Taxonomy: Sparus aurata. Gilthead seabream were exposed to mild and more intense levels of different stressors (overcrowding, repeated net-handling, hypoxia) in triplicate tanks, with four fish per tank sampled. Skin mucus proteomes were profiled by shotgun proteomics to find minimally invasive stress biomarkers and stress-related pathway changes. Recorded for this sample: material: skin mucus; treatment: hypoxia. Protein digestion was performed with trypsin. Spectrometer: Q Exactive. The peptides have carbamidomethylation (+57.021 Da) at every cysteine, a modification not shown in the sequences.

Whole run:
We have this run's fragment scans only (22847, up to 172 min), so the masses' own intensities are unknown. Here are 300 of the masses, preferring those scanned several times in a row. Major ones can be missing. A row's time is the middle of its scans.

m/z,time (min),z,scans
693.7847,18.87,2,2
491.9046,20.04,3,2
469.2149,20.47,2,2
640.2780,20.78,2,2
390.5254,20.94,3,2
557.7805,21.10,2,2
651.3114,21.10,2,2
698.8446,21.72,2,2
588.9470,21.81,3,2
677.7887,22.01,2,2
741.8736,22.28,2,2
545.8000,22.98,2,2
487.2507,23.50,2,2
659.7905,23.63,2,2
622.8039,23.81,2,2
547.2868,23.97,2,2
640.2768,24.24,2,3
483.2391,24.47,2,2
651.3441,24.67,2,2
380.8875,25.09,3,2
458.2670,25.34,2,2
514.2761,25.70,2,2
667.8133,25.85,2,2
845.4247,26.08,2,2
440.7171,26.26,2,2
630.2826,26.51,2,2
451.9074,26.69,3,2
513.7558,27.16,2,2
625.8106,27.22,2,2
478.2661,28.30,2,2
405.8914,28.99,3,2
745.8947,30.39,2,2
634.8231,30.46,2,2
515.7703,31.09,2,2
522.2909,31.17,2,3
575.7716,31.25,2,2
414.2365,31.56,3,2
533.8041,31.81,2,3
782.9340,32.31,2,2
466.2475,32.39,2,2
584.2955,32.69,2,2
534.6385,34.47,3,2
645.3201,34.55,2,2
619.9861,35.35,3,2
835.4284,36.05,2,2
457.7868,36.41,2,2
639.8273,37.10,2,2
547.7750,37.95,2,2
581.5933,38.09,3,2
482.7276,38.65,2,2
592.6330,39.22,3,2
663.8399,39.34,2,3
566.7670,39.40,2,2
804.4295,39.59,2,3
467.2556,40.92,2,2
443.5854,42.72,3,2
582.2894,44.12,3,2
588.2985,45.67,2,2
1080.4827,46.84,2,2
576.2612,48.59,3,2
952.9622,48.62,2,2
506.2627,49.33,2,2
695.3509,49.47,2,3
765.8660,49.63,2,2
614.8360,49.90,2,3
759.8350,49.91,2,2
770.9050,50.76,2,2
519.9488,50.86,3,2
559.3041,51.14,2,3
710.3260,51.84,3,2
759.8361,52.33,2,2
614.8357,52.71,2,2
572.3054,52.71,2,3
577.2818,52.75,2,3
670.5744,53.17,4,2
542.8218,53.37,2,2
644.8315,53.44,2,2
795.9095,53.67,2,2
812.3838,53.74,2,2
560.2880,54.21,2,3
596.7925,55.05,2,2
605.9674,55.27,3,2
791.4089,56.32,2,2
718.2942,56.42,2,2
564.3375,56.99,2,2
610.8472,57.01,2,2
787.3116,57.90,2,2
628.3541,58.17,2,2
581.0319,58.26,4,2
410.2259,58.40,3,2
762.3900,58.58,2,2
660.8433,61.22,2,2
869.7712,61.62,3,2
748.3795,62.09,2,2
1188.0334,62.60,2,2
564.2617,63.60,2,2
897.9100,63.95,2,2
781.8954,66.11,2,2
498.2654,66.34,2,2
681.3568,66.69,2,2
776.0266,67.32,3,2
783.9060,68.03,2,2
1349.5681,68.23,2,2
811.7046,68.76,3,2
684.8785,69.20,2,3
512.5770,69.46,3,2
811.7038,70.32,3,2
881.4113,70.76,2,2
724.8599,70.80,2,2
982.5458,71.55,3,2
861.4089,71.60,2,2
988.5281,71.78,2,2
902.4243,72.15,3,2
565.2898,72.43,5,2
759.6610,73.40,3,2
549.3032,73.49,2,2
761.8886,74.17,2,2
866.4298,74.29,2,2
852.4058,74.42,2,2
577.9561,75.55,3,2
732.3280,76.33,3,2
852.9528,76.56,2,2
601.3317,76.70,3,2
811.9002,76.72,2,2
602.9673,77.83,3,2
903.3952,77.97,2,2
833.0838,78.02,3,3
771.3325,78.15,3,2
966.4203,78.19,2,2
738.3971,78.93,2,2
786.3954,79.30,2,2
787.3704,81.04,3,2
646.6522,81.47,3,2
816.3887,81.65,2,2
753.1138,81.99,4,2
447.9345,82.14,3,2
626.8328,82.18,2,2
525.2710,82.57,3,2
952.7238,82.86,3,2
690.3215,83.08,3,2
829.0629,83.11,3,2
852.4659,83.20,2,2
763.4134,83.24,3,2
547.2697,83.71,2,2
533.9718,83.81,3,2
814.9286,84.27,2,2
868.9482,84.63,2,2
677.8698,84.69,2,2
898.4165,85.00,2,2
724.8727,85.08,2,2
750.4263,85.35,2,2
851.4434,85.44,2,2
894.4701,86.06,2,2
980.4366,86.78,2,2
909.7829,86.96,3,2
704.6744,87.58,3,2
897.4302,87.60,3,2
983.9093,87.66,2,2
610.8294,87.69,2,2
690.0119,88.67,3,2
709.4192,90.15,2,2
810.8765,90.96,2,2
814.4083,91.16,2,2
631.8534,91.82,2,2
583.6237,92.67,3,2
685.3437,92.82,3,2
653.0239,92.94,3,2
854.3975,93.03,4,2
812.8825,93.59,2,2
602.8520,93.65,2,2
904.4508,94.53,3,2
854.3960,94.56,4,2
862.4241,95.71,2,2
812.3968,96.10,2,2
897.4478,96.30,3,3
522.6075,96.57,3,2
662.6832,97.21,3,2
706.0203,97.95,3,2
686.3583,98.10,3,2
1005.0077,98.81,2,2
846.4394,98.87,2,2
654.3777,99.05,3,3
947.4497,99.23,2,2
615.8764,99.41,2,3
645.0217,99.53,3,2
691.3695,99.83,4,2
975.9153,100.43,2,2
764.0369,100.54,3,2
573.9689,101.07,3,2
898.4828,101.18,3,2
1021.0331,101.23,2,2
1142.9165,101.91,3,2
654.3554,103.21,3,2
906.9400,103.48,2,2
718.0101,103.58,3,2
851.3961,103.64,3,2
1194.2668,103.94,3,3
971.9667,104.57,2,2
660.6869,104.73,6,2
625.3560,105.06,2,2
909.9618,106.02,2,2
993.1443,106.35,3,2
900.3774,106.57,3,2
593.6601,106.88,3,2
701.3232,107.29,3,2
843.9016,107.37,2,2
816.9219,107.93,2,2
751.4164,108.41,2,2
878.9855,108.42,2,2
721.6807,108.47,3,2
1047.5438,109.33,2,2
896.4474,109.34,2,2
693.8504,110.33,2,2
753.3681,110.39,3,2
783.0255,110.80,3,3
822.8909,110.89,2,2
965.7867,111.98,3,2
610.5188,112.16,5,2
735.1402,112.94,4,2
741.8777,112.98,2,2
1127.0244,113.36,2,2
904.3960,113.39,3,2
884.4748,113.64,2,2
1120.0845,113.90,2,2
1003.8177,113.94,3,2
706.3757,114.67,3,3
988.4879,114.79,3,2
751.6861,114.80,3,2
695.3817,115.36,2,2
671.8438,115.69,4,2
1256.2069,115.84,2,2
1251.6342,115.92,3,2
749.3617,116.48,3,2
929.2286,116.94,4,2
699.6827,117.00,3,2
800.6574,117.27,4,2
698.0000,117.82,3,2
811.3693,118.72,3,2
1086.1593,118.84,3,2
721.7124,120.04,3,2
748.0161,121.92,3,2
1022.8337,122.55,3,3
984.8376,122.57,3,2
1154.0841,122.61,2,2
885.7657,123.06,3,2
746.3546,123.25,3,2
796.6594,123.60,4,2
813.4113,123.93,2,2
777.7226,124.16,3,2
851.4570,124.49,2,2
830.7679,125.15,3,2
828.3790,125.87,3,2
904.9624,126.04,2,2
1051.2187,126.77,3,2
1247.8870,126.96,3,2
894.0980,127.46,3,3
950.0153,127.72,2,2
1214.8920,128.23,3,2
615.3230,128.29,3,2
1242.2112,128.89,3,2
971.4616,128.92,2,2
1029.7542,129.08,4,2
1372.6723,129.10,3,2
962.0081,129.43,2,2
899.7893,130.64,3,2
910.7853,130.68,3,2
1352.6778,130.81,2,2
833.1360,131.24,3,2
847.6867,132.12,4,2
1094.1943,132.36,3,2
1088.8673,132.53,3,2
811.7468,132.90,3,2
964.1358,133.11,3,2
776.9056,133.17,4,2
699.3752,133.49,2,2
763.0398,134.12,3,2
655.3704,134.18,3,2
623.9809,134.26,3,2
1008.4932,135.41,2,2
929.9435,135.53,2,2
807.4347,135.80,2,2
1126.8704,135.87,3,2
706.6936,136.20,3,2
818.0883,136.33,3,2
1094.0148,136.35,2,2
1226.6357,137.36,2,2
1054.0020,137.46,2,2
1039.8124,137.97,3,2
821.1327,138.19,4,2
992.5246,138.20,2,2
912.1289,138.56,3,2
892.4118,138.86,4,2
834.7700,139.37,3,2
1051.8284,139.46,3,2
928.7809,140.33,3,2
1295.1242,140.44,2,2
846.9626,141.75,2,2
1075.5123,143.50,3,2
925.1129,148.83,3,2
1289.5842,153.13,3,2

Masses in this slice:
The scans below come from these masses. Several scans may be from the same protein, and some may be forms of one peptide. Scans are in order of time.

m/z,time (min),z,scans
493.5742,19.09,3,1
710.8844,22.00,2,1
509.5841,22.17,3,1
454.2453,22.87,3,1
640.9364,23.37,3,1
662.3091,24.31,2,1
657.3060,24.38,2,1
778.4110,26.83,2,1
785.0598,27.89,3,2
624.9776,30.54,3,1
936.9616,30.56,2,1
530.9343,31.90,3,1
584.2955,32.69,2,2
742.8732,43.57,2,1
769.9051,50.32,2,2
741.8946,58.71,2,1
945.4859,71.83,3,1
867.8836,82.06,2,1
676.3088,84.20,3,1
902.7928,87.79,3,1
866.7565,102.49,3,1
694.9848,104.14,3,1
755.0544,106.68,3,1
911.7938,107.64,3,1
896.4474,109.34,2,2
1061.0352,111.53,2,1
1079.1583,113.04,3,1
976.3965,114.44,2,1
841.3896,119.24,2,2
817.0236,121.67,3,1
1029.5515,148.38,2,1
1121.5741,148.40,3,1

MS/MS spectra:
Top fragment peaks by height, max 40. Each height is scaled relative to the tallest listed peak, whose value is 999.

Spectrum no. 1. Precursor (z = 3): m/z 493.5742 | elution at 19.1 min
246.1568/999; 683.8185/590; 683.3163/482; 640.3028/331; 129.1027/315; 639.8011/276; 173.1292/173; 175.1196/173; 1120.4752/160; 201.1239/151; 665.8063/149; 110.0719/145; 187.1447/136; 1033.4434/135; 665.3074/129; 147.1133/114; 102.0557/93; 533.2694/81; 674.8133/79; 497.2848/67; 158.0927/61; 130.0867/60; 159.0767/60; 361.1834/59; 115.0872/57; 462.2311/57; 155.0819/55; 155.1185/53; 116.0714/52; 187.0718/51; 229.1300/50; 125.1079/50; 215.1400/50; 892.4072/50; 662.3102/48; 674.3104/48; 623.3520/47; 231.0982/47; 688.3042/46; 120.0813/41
Sequence: LSTERTEEATDAR, high, 99%
Fragment ions:
  102.0557 immonium E
  158.0927 y(1)-NH3
  159.0767 int. DA-CO
  173.1292 a(2)
  175.1196 y(1)
  187.0718 int. DA
  201.1239 b(2)
  229.1300 y(2)-NH3
  231.0982 int. TE
  246.1568 y(2)
  361.1834 y(3)
  462.2311 y(4)
  533.2694 y(5)
  639.8011 y(11)²⁺
  640.3028 y(11)²⁺ M+1
  662.3102 y(6)
  674.3104 y(12)-H2O²⁺
  683.3163 y(12)²⁺
  683.8185 y(12)²⁺ M+1
  892.4072 y(8)

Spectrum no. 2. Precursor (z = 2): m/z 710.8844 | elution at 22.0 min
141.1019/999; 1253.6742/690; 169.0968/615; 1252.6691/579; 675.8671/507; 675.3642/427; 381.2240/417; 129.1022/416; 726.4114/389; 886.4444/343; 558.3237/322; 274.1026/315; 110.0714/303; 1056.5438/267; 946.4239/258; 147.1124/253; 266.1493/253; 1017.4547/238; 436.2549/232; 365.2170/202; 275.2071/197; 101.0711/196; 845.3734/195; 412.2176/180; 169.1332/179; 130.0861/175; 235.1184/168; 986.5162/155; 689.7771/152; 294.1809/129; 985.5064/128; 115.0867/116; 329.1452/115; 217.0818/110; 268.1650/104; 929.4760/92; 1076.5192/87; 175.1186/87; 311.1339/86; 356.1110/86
Sequence: APPVAVCPAPADKK, high, 99%
Fragment ions:
  129.1022 y(1)-H2O
  130.0861 y(1)-NH3
  141.1019 a(2)
  147.1124 y(1)
  169.0968 b(2)
  266.1493 b(3)
  268.1650 int. PVA
  275.2071 y(2)
  294.1809 int. PPV
  365.2170 b(4)
  412.2176 int. PADK
  436.2549 b(5)
  558.3237 y(5)
  675.3642 y(13)²⁺
  675.8671 y(13)²⁺ M+1
  726.4114 y(7)
  886.4444 y(8)
  985.5064 y(9)
  986.5162 y(9) M+1
  1056.5438 y(10)
  1252.6691 y(12)
  1253.6742 y(12) M+1

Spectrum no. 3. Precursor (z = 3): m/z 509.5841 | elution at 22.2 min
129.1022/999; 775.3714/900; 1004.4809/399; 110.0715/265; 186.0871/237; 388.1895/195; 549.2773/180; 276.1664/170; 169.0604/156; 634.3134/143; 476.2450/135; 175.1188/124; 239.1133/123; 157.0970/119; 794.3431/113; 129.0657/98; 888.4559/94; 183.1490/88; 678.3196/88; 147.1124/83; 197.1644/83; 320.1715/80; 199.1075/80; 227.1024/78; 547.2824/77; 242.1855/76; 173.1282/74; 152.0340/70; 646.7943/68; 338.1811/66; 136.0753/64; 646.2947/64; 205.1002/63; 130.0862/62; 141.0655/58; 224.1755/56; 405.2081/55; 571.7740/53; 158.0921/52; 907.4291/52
Sequence: GQVTHPLCSAAETR, high, 99%
Fragment ions:
  110.0715 immonium H
  158.0921 a(2)
  169.0604 b(2)-NH3
  175.1188 y(1)
  186.0871 b(2)
  276.1664 y(2)
  320.1715 int. VTH-H2O
  338.1811 int. VTH
  405.2081 y(3)
  476.2450 y(4)
  547.2824 y(5)
  634.3134 y(6)
  794.3431 y(7)
  907.4291 y(8)
  1004.4809 y(9)

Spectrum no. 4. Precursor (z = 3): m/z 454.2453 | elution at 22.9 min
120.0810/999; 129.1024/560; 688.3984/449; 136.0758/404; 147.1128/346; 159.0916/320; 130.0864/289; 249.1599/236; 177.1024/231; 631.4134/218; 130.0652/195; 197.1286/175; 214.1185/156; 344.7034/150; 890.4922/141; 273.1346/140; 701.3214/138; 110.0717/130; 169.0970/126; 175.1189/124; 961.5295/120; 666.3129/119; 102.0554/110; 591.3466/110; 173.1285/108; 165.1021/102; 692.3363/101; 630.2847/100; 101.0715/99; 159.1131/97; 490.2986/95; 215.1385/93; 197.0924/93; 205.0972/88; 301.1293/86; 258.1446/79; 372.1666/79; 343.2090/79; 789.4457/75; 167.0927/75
Sequence: VNWATTPTSQKK, high, 99%
Fragment ions:
  101.0715 immonium Q
  129.1024 y(1)-H2O
  130.0864 y(1)-NH3
  147.1128 y(1)
  159.0916 immonium W
  197.0924 b(2)-NH3
  214.1185 b(2)
  344.7034 y(6)²⁺
  372.1666 int. NWA
  490.2986 y(4)
  591.3466 y(5)
  688.3984 y(6)
  789.4457 y(7)
  890.4922 y(8)
  961.5295 y(9)

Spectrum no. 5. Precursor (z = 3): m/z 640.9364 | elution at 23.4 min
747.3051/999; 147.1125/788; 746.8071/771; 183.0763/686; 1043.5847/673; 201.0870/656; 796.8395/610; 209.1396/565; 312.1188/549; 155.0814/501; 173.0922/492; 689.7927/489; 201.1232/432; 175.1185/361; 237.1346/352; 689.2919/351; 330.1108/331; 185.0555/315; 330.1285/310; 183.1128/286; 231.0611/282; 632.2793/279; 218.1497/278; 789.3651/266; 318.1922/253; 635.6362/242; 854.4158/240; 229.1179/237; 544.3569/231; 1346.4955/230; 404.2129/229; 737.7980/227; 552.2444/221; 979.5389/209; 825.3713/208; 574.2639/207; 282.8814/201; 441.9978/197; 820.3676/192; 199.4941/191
Sequence: EAEVDDDDDEEDRVAAK, high, 99%
Fragment ions:
  147.1125 y(1)
  173.0922 a(2)
  183.0763 b(2)-H2O
  201.0870 b(2)
  201.1232 y(2)-NH3
  218.1497 y(2)
  312.1188 b(3)-H2O
  330.1285 b(3)
  544.3569 y(5)
  574.2639 y(10)²⁺
  689.2919 y(12)²⁺
  689.7927 y(12)²⁺ M+1
  737.7980 y(13)-H2O²⁺
  746.8071 y(13)²⁺
  747.3051 y(13)²⁺ M+1

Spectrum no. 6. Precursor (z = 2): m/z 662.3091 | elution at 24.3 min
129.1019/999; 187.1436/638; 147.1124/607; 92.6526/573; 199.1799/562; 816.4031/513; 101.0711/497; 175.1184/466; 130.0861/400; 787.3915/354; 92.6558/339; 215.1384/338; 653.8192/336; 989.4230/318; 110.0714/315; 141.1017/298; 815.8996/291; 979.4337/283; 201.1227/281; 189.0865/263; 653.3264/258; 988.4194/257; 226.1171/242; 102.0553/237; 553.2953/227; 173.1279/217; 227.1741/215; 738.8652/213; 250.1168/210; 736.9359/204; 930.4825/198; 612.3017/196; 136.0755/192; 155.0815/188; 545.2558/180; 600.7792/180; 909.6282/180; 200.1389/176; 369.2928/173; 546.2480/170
Sequence: unassigned

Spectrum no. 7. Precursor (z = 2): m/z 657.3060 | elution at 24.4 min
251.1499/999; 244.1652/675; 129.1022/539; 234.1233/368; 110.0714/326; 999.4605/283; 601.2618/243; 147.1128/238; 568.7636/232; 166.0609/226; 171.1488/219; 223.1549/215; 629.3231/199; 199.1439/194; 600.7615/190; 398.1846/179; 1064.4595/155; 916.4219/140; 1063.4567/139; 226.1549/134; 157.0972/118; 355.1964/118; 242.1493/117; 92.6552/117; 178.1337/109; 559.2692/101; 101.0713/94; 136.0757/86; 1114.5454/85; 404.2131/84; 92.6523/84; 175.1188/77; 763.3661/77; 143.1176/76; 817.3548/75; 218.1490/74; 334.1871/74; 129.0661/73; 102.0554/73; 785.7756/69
Sequence: LHM[Oxidation]VEEGEEPK, high, 99%
Fragment ions:
  102.0554 immonium E
  110.0714 immonium H
  129.1022 y(1)-H2O
  147.1128 y(1)
  223.1549 a(2)
  226.1549 y(2)-H2O
  244.1652 y(2)
  251.1499 b(2)
  334.1871 b(3)-CH4SO
  355.1964 y(3)-H2O
  398.1846 b(3)
  559.2692 y(5)
  568.7636 y(10)-CH4SO²⁺
  600.7615 y(10)²⁺
  601.2618 y(10)²⁺ M+1
  817.3548 y(7)
  916.4219 y(8)
  999.4605 y(9)-CH4SO
  1063.4567 y(9)
  1064.4595 y(9) M+1

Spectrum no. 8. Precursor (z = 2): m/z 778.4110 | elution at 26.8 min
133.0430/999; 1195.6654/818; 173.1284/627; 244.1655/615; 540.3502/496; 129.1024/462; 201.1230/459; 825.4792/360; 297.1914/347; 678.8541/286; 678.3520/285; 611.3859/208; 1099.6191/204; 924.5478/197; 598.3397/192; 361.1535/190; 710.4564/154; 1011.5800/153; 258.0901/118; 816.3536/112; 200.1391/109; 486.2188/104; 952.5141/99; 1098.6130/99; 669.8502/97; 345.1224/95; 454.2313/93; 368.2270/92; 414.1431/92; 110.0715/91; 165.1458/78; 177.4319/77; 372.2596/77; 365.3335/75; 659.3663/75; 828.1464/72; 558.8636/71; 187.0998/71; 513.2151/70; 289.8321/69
Sequence: TVCPSSVDVAPAKPK, high, 99%
Fragment ions:
  129.1024 y(1)-H2O
  133.0430 immonium C(cam)
  173.1284 a(2)
  200.1391 int. AK
  201.1230 b(2)
  244.1655 y(2)
  258.0901 int. CP
  297.1914 int. PAK
  345.1224 int. CPS
  361.1535 b(3)
  368.2270 int. APAK
  372.2596 y(3)
  486.2188 int. PSSVD
  540.3502 y(5)
  598.3397 y(12)²⁺
  611.3859 y(6)
  678.3520 y(13)²⁺
  678.8541 y(13)²⁺ M+1
  710.4564 y(7)
  825.4792 y(8)
  924.5478 y(9)
  1011.5800 y(10)
  1098.6130 y(11)
  1195.6654 y(12)

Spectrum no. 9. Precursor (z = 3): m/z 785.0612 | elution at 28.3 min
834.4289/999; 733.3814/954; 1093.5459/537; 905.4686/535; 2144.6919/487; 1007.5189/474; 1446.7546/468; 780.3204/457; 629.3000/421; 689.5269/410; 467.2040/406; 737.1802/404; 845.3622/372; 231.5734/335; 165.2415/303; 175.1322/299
Sequence: ASSGSAM[Oxidation]ATKPGVVSTATGGATGSGVK, low, 60%; anything else, low, 40%
Fragment ions:
  733.3814 y(9)
  780.3204 b(9)
  834.4289 y(10)
  905.4686 y(11)
  1093.5459 y(13)

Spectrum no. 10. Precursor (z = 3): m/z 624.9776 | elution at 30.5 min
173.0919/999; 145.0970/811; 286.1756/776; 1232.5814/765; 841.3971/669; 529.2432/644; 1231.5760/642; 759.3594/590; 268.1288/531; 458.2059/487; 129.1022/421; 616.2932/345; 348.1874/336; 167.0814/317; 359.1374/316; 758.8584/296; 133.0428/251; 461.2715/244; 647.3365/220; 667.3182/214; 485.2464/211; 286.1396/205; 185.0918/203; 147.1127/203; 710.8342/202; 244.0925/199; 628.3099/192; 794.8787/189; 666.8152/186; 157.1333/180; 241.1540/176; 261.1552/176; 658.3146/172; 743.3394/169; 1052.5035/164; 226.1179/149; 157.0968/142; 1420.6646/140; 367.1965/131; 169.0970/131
Sequence: TAIAPSTPDDEKADISNK, high, 99%
Fragment ions:
  129.1022 y(1)-H2O
  145.0970 a(2)
  147.1127 y(1)
  157.0968 int. PS-CO
  167.0814 int. PS-H2O
  169.0970 int. AP
  173.0919 b(2)
  185.0918 int. PS
  261.1552 y(2)
  268.1288 int. PST-H2O
  286.1396 int. PST
  286.1756 b(3)
  348.1874 y(3)
  461.2715 y(4)
  616.2932 y(11)²⁺
  647.3365 y(6)
  666.8152 y(12)²⁺
  667.3182 y(12)²⁺ M+1
  758.8584 y(14)²⁺
  1231.5760 y(11)
  1232.5814 y(11) M+1

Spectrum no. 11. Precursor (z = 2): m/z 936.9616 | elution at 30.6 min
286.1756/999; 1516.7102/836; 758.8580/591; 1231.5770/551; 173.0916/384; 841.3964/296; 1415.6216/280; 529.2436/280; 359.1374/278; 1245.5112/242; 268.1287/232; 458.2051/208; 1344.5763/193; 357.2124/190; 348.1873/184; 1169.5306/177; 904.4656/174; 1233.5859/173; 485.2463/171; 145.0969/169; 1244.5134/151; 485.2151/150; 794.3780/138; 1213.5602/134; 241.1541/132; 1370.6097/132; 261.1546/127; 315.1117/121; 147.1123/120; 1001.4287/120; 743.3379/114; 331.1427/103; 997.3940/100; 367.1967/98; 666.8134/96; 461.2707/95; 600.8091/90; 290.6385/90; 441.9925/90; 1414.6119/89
Same neutral mass as scan 10, at another charge and at about the same time. Recurring here: scan 10's b(3), y(1), y(2), y(3), y(4), y(11), y(12)²⁺ and y(14)²⁺.
Sequence: TAIAPSTPDDEKADISNK, high, 99%
Fragment ions:
  145.0969 a(2)
  147.1123 y(1)
  173.0916 b(2)
  261.1546 y(2)
  286.1756 b(3)
  348.1873 y(3)
  357.2124 b(4)
  461.2707 y(4)
  666.8134 y(12)²⁺
  758.8580 y(14)²⁺
  794.3780 y(15)²⁺
  904.4656 y(8)
  1213.5602 y(11)-H2O
  1231.5770 y(11)
  1516.7102 y(14)

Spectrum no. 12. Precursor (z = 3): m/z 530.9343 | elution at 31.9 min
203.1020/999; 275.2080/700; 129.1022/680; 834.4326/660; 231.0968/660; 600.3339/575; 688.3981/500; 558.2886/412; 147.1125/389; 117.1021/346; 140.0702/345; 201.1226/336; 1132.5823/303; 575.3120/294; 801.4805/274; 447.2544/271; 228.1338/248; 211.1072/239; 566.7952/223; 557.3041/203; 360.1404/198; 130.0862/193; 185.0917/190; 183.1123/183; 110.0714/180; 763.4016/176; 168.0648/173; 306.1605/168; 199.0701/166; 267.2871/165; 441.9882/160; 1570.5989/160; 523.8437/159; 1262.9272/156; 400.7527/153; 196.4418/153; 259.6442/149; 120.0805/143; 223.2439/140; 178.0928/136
Sequence: TEEVDSEIIQGDKK, high, 99%
Fragment ions:
  129.1022 y(1)-H2O
  130.0862 y(1)-NH3
  147.1125 y(1)
  203.1020 a(2)
  231.0968 b(2)
  275.2080 y(2)
  360.1404 b(3)
  447.2544 y(4)
  557.3041 y(5)-H2O
  558.2886 y(5)-NH3
  566.7952 y(10)²⁺
  575.3120 y(5)
  688.3981 y(6)
  801.4805 y(7)
  1132.5823 y(10)

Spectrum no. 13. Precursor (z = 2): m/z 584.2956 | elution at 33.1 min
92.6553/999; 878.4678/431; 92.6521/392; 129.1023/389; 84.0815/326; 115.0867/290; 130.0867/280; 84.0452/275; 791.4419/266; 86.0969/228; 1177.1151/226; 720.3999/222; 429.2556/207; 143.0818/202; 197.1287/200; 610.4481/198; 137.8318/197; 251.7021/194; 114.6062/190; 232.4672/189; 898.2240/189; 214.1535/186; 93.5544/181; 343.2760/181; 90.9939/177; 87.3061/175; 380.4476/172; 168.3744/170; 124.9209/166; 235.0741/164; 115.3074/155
Sequence: AAM[Oxidation]SAGQQFIK, fairly high, 90%
Fragment ions:
  84.0452 immonium Q-NH3
  84.0815 immonium K-NH3
  86.0969 immonium L/I
  115.0867 a(2)
  129.1023 y(1)-H2O
  130.0867 y(1)-NH3
  143.0818 b(2)
  720.3999 y(6)
  791.4419 y(7)
  878.4678 y(8)

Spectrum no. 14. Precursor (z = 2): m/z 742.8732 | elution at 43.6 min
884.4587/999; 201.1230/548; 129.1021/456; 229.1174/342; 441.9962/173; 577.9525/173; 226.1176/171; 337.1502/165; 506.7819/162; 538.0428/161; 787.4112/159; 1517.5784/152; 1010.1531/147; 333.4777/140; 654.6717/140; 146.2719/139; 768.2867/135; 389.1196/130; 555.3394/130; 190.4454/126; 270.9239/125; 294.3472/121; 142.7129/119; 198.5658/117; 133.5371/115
Sequence: DIEDKPGPTAWGAK, fairly high, 90%
Fragment ions:
  129.1021 y(1)-H2O
  201.1230 a(2)
  229.1174 b(2)
  506.7819 y(10)²⁺
  787.4112 y(8)
  884.4587 y(9)

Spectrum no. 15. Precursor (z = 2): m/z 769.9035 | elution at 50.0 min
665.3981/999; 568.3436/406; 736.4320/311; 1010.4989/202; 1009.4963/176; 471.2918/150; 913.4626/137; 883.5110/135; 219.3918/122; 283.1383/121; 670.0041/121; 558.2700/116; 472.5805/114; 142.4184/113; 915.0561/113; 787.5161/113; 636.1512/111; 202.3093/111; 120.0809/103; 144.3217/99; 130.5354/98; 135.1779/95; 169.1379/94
Sequence: ASSAGPANFAPPPVQK, fairly high, 90%
Fragment ions:
  120.0809 immonium F
  283.1383 int. PAN
  471.2918 y(4)
  568.3436 y(5)
  665.3981 y(6)
  736.4320 y(7)
  883.5110 y(8)

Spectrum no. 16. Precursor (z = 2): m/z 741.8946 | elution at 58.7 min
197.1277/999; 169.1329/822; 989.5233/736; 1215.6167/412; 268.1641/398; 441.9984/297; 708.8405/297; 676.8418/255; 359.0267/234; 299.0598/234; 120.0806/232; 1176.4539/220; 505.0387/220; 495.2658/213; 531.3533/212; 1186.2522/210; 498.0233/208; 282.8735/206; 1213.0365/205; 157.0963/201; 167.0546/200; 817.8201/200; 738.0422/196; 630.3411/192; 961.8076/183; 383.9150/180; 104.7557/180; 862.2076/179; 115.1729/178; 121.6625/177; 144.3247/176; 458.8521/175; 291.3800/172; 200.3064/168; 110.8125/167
Sequence: PVAPEPVYTGPEVK, medium, 75%; anything else, very low, 25%
Fragment ions:
  169.1329 a(2)
  197.1277 b(2)
  268.1641 b(3)
  495.2658 y(9)²⁺
  630.3411 y(6)
  989.5233 y(9)
  1215.6167 y(11)

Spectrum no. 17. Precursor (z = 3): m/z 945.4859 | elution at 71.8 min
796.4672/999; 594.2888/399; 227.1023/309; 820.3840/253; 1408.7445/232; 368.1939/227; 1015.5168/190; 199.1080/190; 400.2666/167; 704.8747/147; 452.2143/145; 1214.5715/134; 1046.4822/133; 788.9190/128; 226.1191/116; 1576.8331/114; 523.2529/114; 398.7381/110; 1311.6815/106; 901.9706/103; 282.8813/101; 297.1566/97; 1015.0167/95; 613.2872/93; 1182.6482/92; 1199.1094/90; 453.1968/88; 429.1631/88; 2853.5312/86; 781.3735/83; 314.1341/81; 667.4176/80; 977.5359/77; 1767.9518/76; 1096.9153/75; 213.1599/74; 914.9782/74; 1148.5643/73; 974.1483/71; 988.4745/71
Sequence: IVPEPQAAPEPEPAPESDALPVAEPRK, fairly high, 90%
Fragment ions:
  199.1080 int. PE-CO
  213.1599 b(2)
  226.1191 int. PQ
  227.1023 int. PE
  297.1566 int. PQA
  314.1341 int. PES
  368.1939 int. PQAA
  398.7381 y(7)²⁺
  400.2666 y(3)
  429.1631 int. PESD
  452.2143 int. PEPQ
  453.1968 int. PEPE
  523.2529 int. PEPQA
  594.2888 int. PEPQAA
  613.2872 int. PESDAL
  704.8747 y(13)²⁺
  788.9190 y(15)²⁺
  796.4672 y(7)
  901.9706 y(17)²⁺
  1015.0167 y(19)²⁺
  1015.5168 b(10)-NH3
  1182.6482 y(11)
  1311.6815 y(12)
  1408.7445 y(13)
  1576.8331 y(15)

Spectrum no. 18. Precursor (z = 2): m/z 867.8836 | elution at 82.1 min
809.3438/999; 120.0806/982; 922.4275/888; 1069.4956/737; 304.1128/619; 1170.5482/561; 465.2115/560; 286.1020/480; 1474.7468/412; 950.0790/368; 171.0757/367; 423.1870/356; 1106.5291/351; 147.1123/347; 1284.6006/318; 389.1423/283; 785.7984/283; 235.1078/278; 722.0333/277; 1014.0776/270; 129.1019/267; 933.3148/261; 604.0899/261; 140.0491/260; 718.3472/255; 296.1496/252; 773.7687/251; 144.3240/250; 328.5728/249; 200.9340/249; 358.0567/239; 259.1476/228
Sequence: TSDFNTFLSQEGCTK, high, 99%
Fragment ions:
  120.0806 immonium F
  129.1019 y(1)-H2O
  147.1123 y(1)
  171.0757 b(2)-H2O
  286.1020 b(3)-H2O
  304.1128 b(3)
  465.2115 y(4)
  809.3438 y(7)
  922.4275 y(8)
  1069.4956 y(9)
  1170.5482 y(10)

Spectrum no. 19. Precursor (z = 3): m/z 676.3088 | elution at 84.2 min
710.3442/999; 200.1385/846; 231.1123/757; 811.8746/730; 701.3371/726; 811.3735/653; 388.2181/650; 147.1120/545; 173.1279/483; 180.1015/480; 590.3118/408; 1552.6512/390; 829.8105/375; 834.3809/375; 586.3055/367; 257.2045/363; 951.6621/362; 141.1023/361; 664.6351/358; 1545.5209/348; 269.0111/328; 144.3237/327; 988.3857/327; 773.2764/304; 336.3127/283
Sequence: [Gln->pyro-Glu]-QFFSDWRDKDETTGPSK, fairly high, 90%
Fragment ions:
  147.1120 y(1)
  231.1123 a(2)
  388.2181 y(4)
  586.3055 int. WRDK
  590.3118 y(6)
  701.3371 y(7)-H2O
  710.3442 y(12)²⁺
  811.3735 y(14)²⁺
  811.8746 y(14)²⁺ M+1
  834.3809 y(8)

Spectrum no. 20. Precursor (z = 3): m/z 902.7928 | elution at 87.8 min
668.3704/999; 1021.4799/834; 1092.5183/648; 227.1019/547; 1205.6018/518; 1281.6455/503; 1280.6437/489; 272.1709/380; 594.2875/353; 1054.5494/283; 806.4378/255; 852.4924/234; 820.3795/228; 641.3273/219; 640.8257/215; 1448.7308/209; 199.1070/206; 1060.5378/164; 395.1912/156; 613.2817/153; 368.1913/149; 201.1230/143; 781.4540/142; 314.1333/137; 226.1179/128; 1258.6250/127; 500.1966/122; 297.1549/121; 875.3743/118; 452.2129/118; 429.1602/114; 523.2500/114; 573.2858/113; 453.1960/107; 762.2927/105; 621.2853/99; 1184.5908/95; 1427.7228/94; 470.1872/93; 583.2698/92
Relative to scan 17, the neutral mass is about 128.08 Da lighter. Shifted by that mass, divided by the ion's charge: that scan's y(11) to 1054.5494 (y(10) here), y(13) to 1280.6437 (y(12) here), y(13)²⁺ to 640.8257 (y(12)²⁺ here), y(15) to 1448.7308 (y(14) here).
Sequence: IVPEPQAAPEPEPAPESDALPVAEPR, fairly high, 90%
Fragment ions:
  272.1709 y(2)
  297.1549 int. PQA
  314.1333 int. PES
  368.1913 int. PQAA
  395.1912 int. APEP
  429.1602 int. PESD
  452.2129 int. PEPQ
  453.1960 int. PEPE
  500.1966 int. PESDA
  523.2500 int. PEPQA
  594.2875 int. PEPQAA
  613.2817 int. PESDAL
  621.2853 int. PEPEPA
  640.8257 y(12)²⁺
  641.3273 y(12)²⁺ M+1
  668.3704 y(6)
  781.4540 y(7)
  806.4378 b(8)
  852.4924 y(8)
  1054.5494 y(10)
  1258.6250 b(12)
  1280.6437 y(12)
  1281.6455 y(12) M+1
  1448.7308 y(14)

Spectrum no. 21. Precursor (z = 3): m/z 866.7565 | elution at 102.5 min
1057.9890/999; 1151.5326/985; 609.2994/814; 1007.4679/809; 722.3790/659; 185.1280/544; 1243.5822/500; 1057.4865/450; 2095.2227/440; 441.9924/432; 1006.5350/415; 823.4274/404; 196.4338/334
Sequence: IAIWTSNCQNRDAIMTIGQNYK as its M+1 isotope, very low, 30%; IAIWTSNCQN[Deamidated]RDAIMTIGQNYK, very low, 15%; IAIWTSN[Deamidated]CQNRDAIMTIGQNYK, very low, 15%; anything else, low, 40%
The 1 Da shift has two readings: isotope or deamidation.
Fragment ions (best match):
  185.1280 b(2)
  609.2994 y(5)
  722.3790 y(6)
  823.4274 y(7)
  1057.4865 y(18)²⁺
  1057.9890 y(18)²⁺ M+1

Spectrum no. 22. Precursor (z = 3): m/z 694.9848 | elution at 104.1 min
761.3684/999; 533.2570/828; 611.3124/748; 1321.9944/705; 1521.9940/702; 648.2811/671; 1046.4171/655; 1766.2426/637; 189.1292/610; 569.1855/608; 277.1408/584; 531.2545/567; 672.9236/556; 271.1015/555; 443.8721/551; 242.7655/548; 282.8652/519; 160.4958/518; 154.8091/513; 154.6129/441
Sequence: QAMLSPEECYILDN[Deamidated]GVDK, medium, 70%; anything else, very low, 30%
Fragment ions:
  531.2545 b(5)
  533.2570 y(5)
  648.2811 y(6)
  761.3684 y(7)
  1046.4171 b(9)

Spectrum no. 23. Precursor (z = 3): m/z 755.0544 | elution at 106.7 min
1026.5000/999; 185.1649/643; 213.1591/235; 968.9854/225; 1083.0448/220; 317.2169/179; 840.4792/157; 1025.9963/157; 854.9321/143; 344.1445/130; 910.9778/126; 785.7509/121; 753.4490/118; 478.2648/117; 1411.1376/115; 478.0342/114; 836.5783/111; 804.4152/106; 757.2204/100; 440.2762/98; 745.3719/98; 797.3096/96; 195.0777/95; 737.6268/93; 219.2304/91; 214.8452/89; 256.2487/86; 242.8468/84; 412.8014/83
Sequence: VLDDLTTTRSDLEMQVEGLK, low, 60%; anything else, low, 40%
Fragment ions:
  185.1649 a(2)
  213.1591 b(2)
  317.2169 y(3)
  344.1445 int. LDD
  910.9778 y(16)²⁺
  1025.9963 y(18)²⁺

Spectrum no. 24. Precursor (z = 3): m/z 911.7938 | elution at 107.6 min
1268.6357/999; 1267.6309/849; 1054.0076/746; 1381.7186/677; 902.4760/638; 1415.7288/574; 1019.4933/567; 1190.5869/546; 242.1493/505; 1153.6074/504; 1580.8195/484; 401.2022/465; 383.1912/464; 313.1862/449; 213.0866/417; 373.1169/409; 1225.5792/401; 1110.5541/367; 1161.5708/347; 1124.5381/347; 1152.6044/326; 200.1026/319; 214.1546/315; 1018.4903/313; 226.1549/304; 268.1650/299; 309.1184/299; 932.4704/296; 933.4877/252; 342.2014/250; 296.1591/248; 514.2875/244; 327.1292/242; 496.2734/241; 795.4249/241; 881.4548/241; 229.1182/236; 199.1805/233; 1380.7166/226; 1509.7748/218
Sequence: TALDLLAGDFETAPKPAAAATSCAAATK, fairly high, 90%
Fragment ions:
  242.1493 int. LAG
  268.1650 b(3)-H2O
  342.2014 int. LDL
  383.1912 b(4)-H2O
  401.2022 b(4)
  496.2734 b(5)-H2O
  514.2875 b(5)
  932.4704 y(19)²⁺
  1018.4903 y(21)²⁺
  1054.0076 y(22)²⁺
  1110.5541 y(23)²⁺
  1190.5869 y(13)

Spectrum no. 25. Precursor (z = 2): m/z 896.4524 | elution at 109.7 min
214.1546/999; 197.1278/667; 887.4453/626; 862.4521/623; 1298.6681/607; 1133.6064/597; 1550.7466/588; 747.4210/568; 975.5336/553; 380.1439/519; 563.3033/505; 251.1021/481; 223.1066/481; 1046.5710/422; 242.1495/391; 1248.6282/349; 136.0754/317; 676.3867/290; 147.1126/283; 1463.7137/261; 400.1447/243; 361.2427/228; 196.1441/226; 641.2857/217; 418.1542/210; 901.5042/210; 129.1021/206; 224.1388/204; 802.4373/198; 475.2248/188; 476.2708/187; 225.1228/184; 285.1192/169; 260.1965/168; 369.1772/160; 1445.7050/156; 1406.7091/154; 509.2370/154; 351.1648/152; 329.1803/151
Sequence: QLSGGTDSALDALSDTLK, high, 99%
Fragment ions:
  129.1021 y(1)-H2O
  147.1126 y(1)
  214.1546 a(2)
  224.1388 b(2)-H2O
  225.1228 b(2)-NH3
  242.1495 b(2)
  260.1965 y(2)
  329.1803 b(3)
  361.2427 y(3)
  369.1772 b(4)-NH3
  476.2708 y(4)
  563.3033 y(5)
  641.2857 b(7)-H2O
  676.3867 y(6)
  747.4210 y(7)
  862.4521 y(8)
  887.4453 parent-H2O²⁺
  975.5336 y(9)
  1046.5710 y(10)
  1133.6064 y(11)
  1248.6282 y(12)
  1406.7091 y(14)
  1445.7050 y(15)-H2O
  1463.7137 y(15)
  1550.7466 y(16)

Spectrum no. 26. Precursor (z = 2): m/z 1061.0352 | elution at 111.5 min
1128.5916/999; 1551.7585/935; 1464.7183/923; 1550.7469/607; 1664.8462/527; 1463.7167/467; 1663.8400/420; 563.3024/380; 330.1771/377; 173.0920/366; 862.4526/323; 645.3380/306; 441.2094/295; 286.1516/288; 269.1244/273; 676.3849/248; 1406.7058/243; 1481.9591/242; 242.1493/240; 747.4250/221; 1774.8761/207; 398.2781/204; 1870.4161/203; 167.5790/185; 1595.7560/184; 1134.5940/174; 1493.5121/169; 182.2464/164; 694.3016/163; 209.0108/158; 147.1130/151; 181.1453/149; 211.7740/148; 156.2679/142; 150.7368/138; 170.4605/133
Compared with scan 25, this peptide measures about 329.17 Da heavier. Recurring here: that scan's y(1), y(5), y(6), y(7), y(8), y(14), y(15) and y(16).
Sequence: TARQ[Deamidated]LSGGTDSALDALSDTLK, medium, 80%; TARQLSGGTDSALDALSDTLK as its M+1 isotope, very low, 10%
The 1 Da shift has two readings: isotope or deamidation.
Fragment ions (best match):
  147.1130 y(1)
  173.0920 b(2)
  441.2094 b(4)-NH3
  563.3024 y(5)
  676.3849 y(6)
  747.4250 y(7)
  862.4526 y(8)
  1406.7058 y(14)
  1463.7167 y(15)
  1550.7469 y(16)
  1551.7585 y(16) M+1
  1663.8400 y(17)
  1664.8462 y(17) M+1
  1774.8761 y(18)-H2O

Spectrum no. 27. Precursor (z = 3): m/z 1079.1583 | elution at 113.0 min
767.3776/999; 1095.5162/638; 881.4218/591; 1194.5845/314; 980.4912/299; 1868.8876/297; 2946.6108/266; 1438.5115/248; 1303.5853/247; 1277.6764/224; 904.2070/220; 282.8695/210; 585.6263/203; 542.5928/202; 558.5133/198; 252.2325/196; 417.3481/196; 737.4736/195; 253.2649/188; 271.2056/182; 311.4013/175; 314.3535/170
Sequence: AGNQLNNGWGDGGNAWGLMQVDVNPNGGGHTK, low, 60%; anything else, low, 40%
Fragment ions:
  767.3776 y(8)
  881.4218 y(9)
  980.4912 y(10)
  1095.5162 y(11)
  1194.5845 y(12)

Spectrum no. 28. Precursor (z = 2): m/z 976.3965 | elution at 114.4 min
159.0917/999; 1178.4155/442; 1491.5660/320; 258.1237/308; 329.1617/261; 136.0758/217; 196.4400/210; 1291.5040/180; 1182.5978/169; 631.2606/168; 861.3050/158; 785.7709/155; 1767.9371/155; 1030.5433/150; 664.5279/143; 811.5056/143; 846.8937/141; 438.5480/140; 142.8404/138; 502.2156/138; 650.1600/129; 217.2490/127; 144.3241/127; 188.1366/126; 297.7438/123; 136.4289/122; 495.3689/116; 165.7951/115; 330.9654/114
Sequence: KEEDEDDMADLEAWAAN, fairly high, 90%
Fragment ions:
  159.0917 immonium W
  258.1237 int. AW
  329.1617 int. AWA
  502.2156 b(4)
  631.2606 b(5)
  861.3050 b(7)
  1178.4155 b(10)
  1291.5040 b(11)
  1491.5660 b(13)

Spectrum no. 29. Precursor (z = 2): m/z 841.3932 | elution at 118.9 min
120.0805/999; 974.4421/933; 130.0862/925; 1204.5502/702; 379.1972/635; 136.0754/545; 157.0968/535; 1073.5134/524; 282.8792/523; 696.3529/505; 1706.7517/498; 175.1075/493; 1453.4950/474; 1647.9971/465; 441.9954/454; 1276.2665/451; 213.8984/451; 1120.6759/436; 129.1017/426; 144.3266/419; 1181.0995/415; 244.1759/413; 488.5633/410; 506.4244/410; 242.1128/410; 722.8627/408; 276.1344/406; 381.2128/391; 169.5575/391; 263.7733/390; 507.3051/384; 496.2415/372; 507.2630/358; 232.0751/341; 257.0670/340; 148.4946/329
Sequence: TTGFAMVYDSLDYAK, fairly high, 90%
Fragment ions:
  120.0805 immonium F
  129.1017 y(1)-H2O
  130.0862 y(1)-NH3
  136.0754 immonium Y
  175.1075 a(2)
  242.1128 b(3)-H2O
  276.1344 int. GFA
  381.2128 y(3)
  496.2415 y(4)
  696.3529 y(6)
  974.4421 y(8)
  1073.5134 y(9)
  1204.5502 y(10)

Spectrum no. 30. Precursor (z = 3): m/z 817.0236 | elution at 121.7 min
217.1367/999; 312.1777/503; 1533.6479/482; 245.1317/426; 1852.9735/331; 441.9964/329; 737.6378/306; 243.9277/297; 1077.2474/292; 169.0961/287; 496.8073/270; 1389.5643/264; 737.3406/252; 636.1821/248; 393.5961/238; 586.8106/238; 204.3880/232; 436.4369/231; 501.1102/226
Sequence: MIVDTAGNDPYCFVEFYDHR, low, 60%; anything else, low, 40%
Fragment ions:
  217.1367 a(2)
  245.1317 b(2)
  312.1777 y(2)
  737.3406 y(5)

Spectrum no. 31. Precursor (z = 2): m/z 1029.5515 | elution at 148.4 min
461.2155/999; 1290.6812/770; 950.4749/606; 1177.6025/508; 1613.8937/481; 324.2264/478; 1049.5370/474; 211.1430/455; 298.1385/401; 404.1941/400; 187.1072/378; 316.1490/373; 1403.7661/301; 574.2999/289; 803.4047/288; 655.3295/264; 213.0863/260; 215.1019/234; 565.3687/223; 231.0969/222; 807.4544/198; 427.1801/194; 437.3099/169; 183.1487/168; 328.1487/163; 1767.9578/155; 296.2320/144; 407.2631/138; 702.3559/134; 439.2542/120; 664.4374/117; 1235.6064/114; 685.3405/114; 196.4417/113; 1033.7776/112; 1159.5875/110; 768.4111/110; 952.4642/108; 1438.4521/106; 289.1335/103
Sequence: DVTEPLILQVFTQIGPCK, high, 99%
Fragment ions:
  183.1487 int. PL-CO
  187.1072 a(2)
  211.1430 int. PL
  213.0863 int. TE-H2O
  215.1019 b(2)
  231.0969 int. TE
  289.1335 y(2)-H2O
  298.1385 b(3)-H2O
  316.1490 b(3)
  324.2264 int. PLI
  328.1487 int. TEP
  404.1941 y(3)
  427.1801 b(4)-H2O
  437.3099 int. PLIL
  461.2155 y(4)
  565.3687 int. PLILQ
  574.2999 y(5)
  655.3295 b(6)
  664.4374 int. PLILQV
  702.3559 y(6)
  768.4111 b(7)
  803.4047 y(7)
  807.4544 y(14)²⁺
  950.4749 y(8)
  1049.5370 y(9)
  1159.5875 y(10)-H2O
  1177.6025 y(10)
  1290.6812 y(11)
  1403.7661 y(12)
  1613.8937 y(14)

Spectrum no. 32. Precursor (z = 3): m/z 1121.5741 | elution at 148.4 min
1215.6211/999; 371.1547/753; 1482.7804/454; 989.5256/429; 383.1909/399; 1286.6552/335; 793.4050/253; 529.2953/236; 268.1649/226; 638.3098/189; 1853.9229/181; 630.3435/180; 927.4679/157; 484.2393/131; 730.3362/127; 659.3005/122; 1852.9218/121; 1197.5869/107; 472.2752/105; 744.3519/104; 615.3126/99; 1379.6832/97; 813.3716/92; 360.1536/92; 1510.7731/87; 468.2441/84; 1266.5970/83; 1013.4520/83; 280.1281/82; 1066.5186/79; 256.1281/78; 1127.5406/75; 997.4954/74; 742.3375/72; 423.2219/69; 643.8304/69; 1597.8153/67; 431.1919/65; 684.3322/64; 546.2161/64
Sequence: EAPAVDPFDALASILPSADPVAPEPVYTGPEVK, fairly high, 90%
Fragment ions:
  256.1281 int. PSA
  268.1649 int. PAV
  280.1281 b(3)-H2O
  360.1536 int. DPF
  371.1547 int. PSAD
  383.1909 int. PAVD
  423.2219 int. PEPV
  431.1919 int. PFDA
  468.2441 b(5)
  472.2752 y(4)
  529.2953 y(5)
  615.3126 int. PFDALA
  630.3435 y(6)
  643.8304 y(12)²⁺
  793.4050 y(7)
  989.5256 y(9)
  1013.4520 b(10)
  1215.6211 y(11)
  1266.5970 b(13)-H2O
  1286.6552 y(12)
  1379.6832 b(14)-H2O
  1482.7804 y(14)
  1510.7731 b(15)
  1597.8153 y(15)
  1852.9218 y(18)
  1853.9229 y(18) M+1

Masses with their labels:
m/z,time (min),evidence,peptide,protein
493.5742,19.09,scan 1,LSTERTEEATDAR,SEC31B
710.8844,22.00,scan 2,APPVAVCPAPADKK,cast
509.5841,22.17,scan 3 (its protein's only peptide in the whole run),GQVTHPLCSAAETR,NAPRT (rests on one peptide)
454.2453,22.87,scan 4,VNWATTPTSQKK,tia1
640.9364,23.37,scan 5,EAEVDDDDDEEDRVAAK,USP39
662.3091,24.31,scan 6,unassigned,-
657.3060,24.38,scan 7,LHM[Oxidation]VEEGEEPK,scinlb
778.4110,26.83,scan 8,TVCPSSVDVAPAKPK,cast
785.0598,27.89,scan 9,ASSGSAM[Oxidation]ATKPGVVSTATGGATGSGVK (uncertain),"cast, if the peptide is right"
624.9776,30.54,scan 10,TAIAPSTPDDEKADISNK,scinlb
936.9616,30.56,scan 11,TAIAPSTPDDEKADISNK,scinlb
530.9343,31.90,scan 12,TEEVDSEIIQGDKK,Keratin 97 (A0A671TRP5) (or a close relative)
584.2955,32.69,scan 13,AAM[Oxidation]SAGQQFIK,scinlb
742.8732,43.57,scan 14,DIEDKPGPTAWGAK,Actin-related protein 2/3 complex subunit (A0A671UDP1)
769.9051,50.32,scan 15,ASSAGPANFAPPPVQK,cast
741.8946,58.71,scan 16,PVAPEPVYTGPEVK (uncertain),"cast, if the peptide is right"
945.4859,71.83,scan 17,IVPEPQAAPEPEPAPESDALPVAEPRK,rtn4a
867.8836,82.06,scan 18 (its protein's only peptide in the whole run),TSDFNTFLSQEGCTK,CHORDC1 (rests on one peptide)
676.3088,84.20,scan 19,[Gln->pyro-Glu]-QFFSDWRDKDETTGPSK,scinlb
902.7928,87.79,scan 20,IVPEPQAAPEPEPAPESDALPVAEPR,rtn4a
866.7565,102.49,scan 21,IAIWTSNCQNRDAIMTIGQNYK as its M+1 isotope (only a guess),"eif4e1c, if the peptide is right"
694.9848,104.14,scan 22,QAMLSPEECYILDN[Deamidated]GVDK (uncertain),"scinlb, if the peptide is right"
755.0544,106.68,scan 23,VLDDLTTTRSDLEMQVEGLK (uncertain),"Keratin 97 (A0A671TRP5) (or a close relative), if the peptide is right"
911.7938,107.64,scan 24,TALDLLAGDFETAPKPAAAATSCAAATK,cast
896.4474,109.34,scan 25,QLSGGTDSALDALSDTLK,cast
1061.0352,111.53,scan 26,TARQ[Deamidated]LSGGTDSALDALSDTLK (uncertain),cast
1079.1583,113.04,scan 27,AGNQLNNGWGDGGNAWGLMQVDVNPNGGGHTK (uncertain),"Lysozyme g (A0A671VMJ6), if the peptide is right"
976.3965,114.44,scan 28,KEEDEDDMADLEAWAAN,chmp4ba
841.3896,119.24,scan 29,TTGFAMVYDSLDYAK,RPS24
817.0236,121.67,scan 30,MIVDTAGNDPYCFVEFYDHR (uncertain),"tia1, if the peptide is right"
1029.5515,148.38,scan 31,DVTEPLILQVFTQIGPCK,tia1
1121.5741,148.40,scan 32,EAPAVDPFDALASILPSADPVAPEPVYTGPEVK,cast

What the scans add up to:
- Scans 2, 8, 15, 24, 25, 26 and 32: 7 peptides of Calpastatin (cast, A0A671UB68). These scans cover residues 197-229, 309-324, 459-472, 687-701, 846-866 and 937-964 of its 1045 residues. Scans 9 and 16 may belong here too.
- Scans 4 and 31: 2 peptides of Cytotoxic granule associated RNA binding protein TIA1 (tia1, A0A671XQA6). These scans cover residues 17-34 and 78-89 of its 386 residues. Scan 30 may belong here too.
- Scans 7, 10, 11, 13 and 19: 4 peptides of Scinderin like b (scinlb, A0A671XSP4). These scans cover residues 213-223, 233-250, 312-322 and 346-362 of its 731 residues. Scan 22 may belong here too.
- Scans 17 and 20: 2 peptides of Reticulon (rtn4a, A0A671YGD4). These scans cover residues 140-166 of its 1020 residues.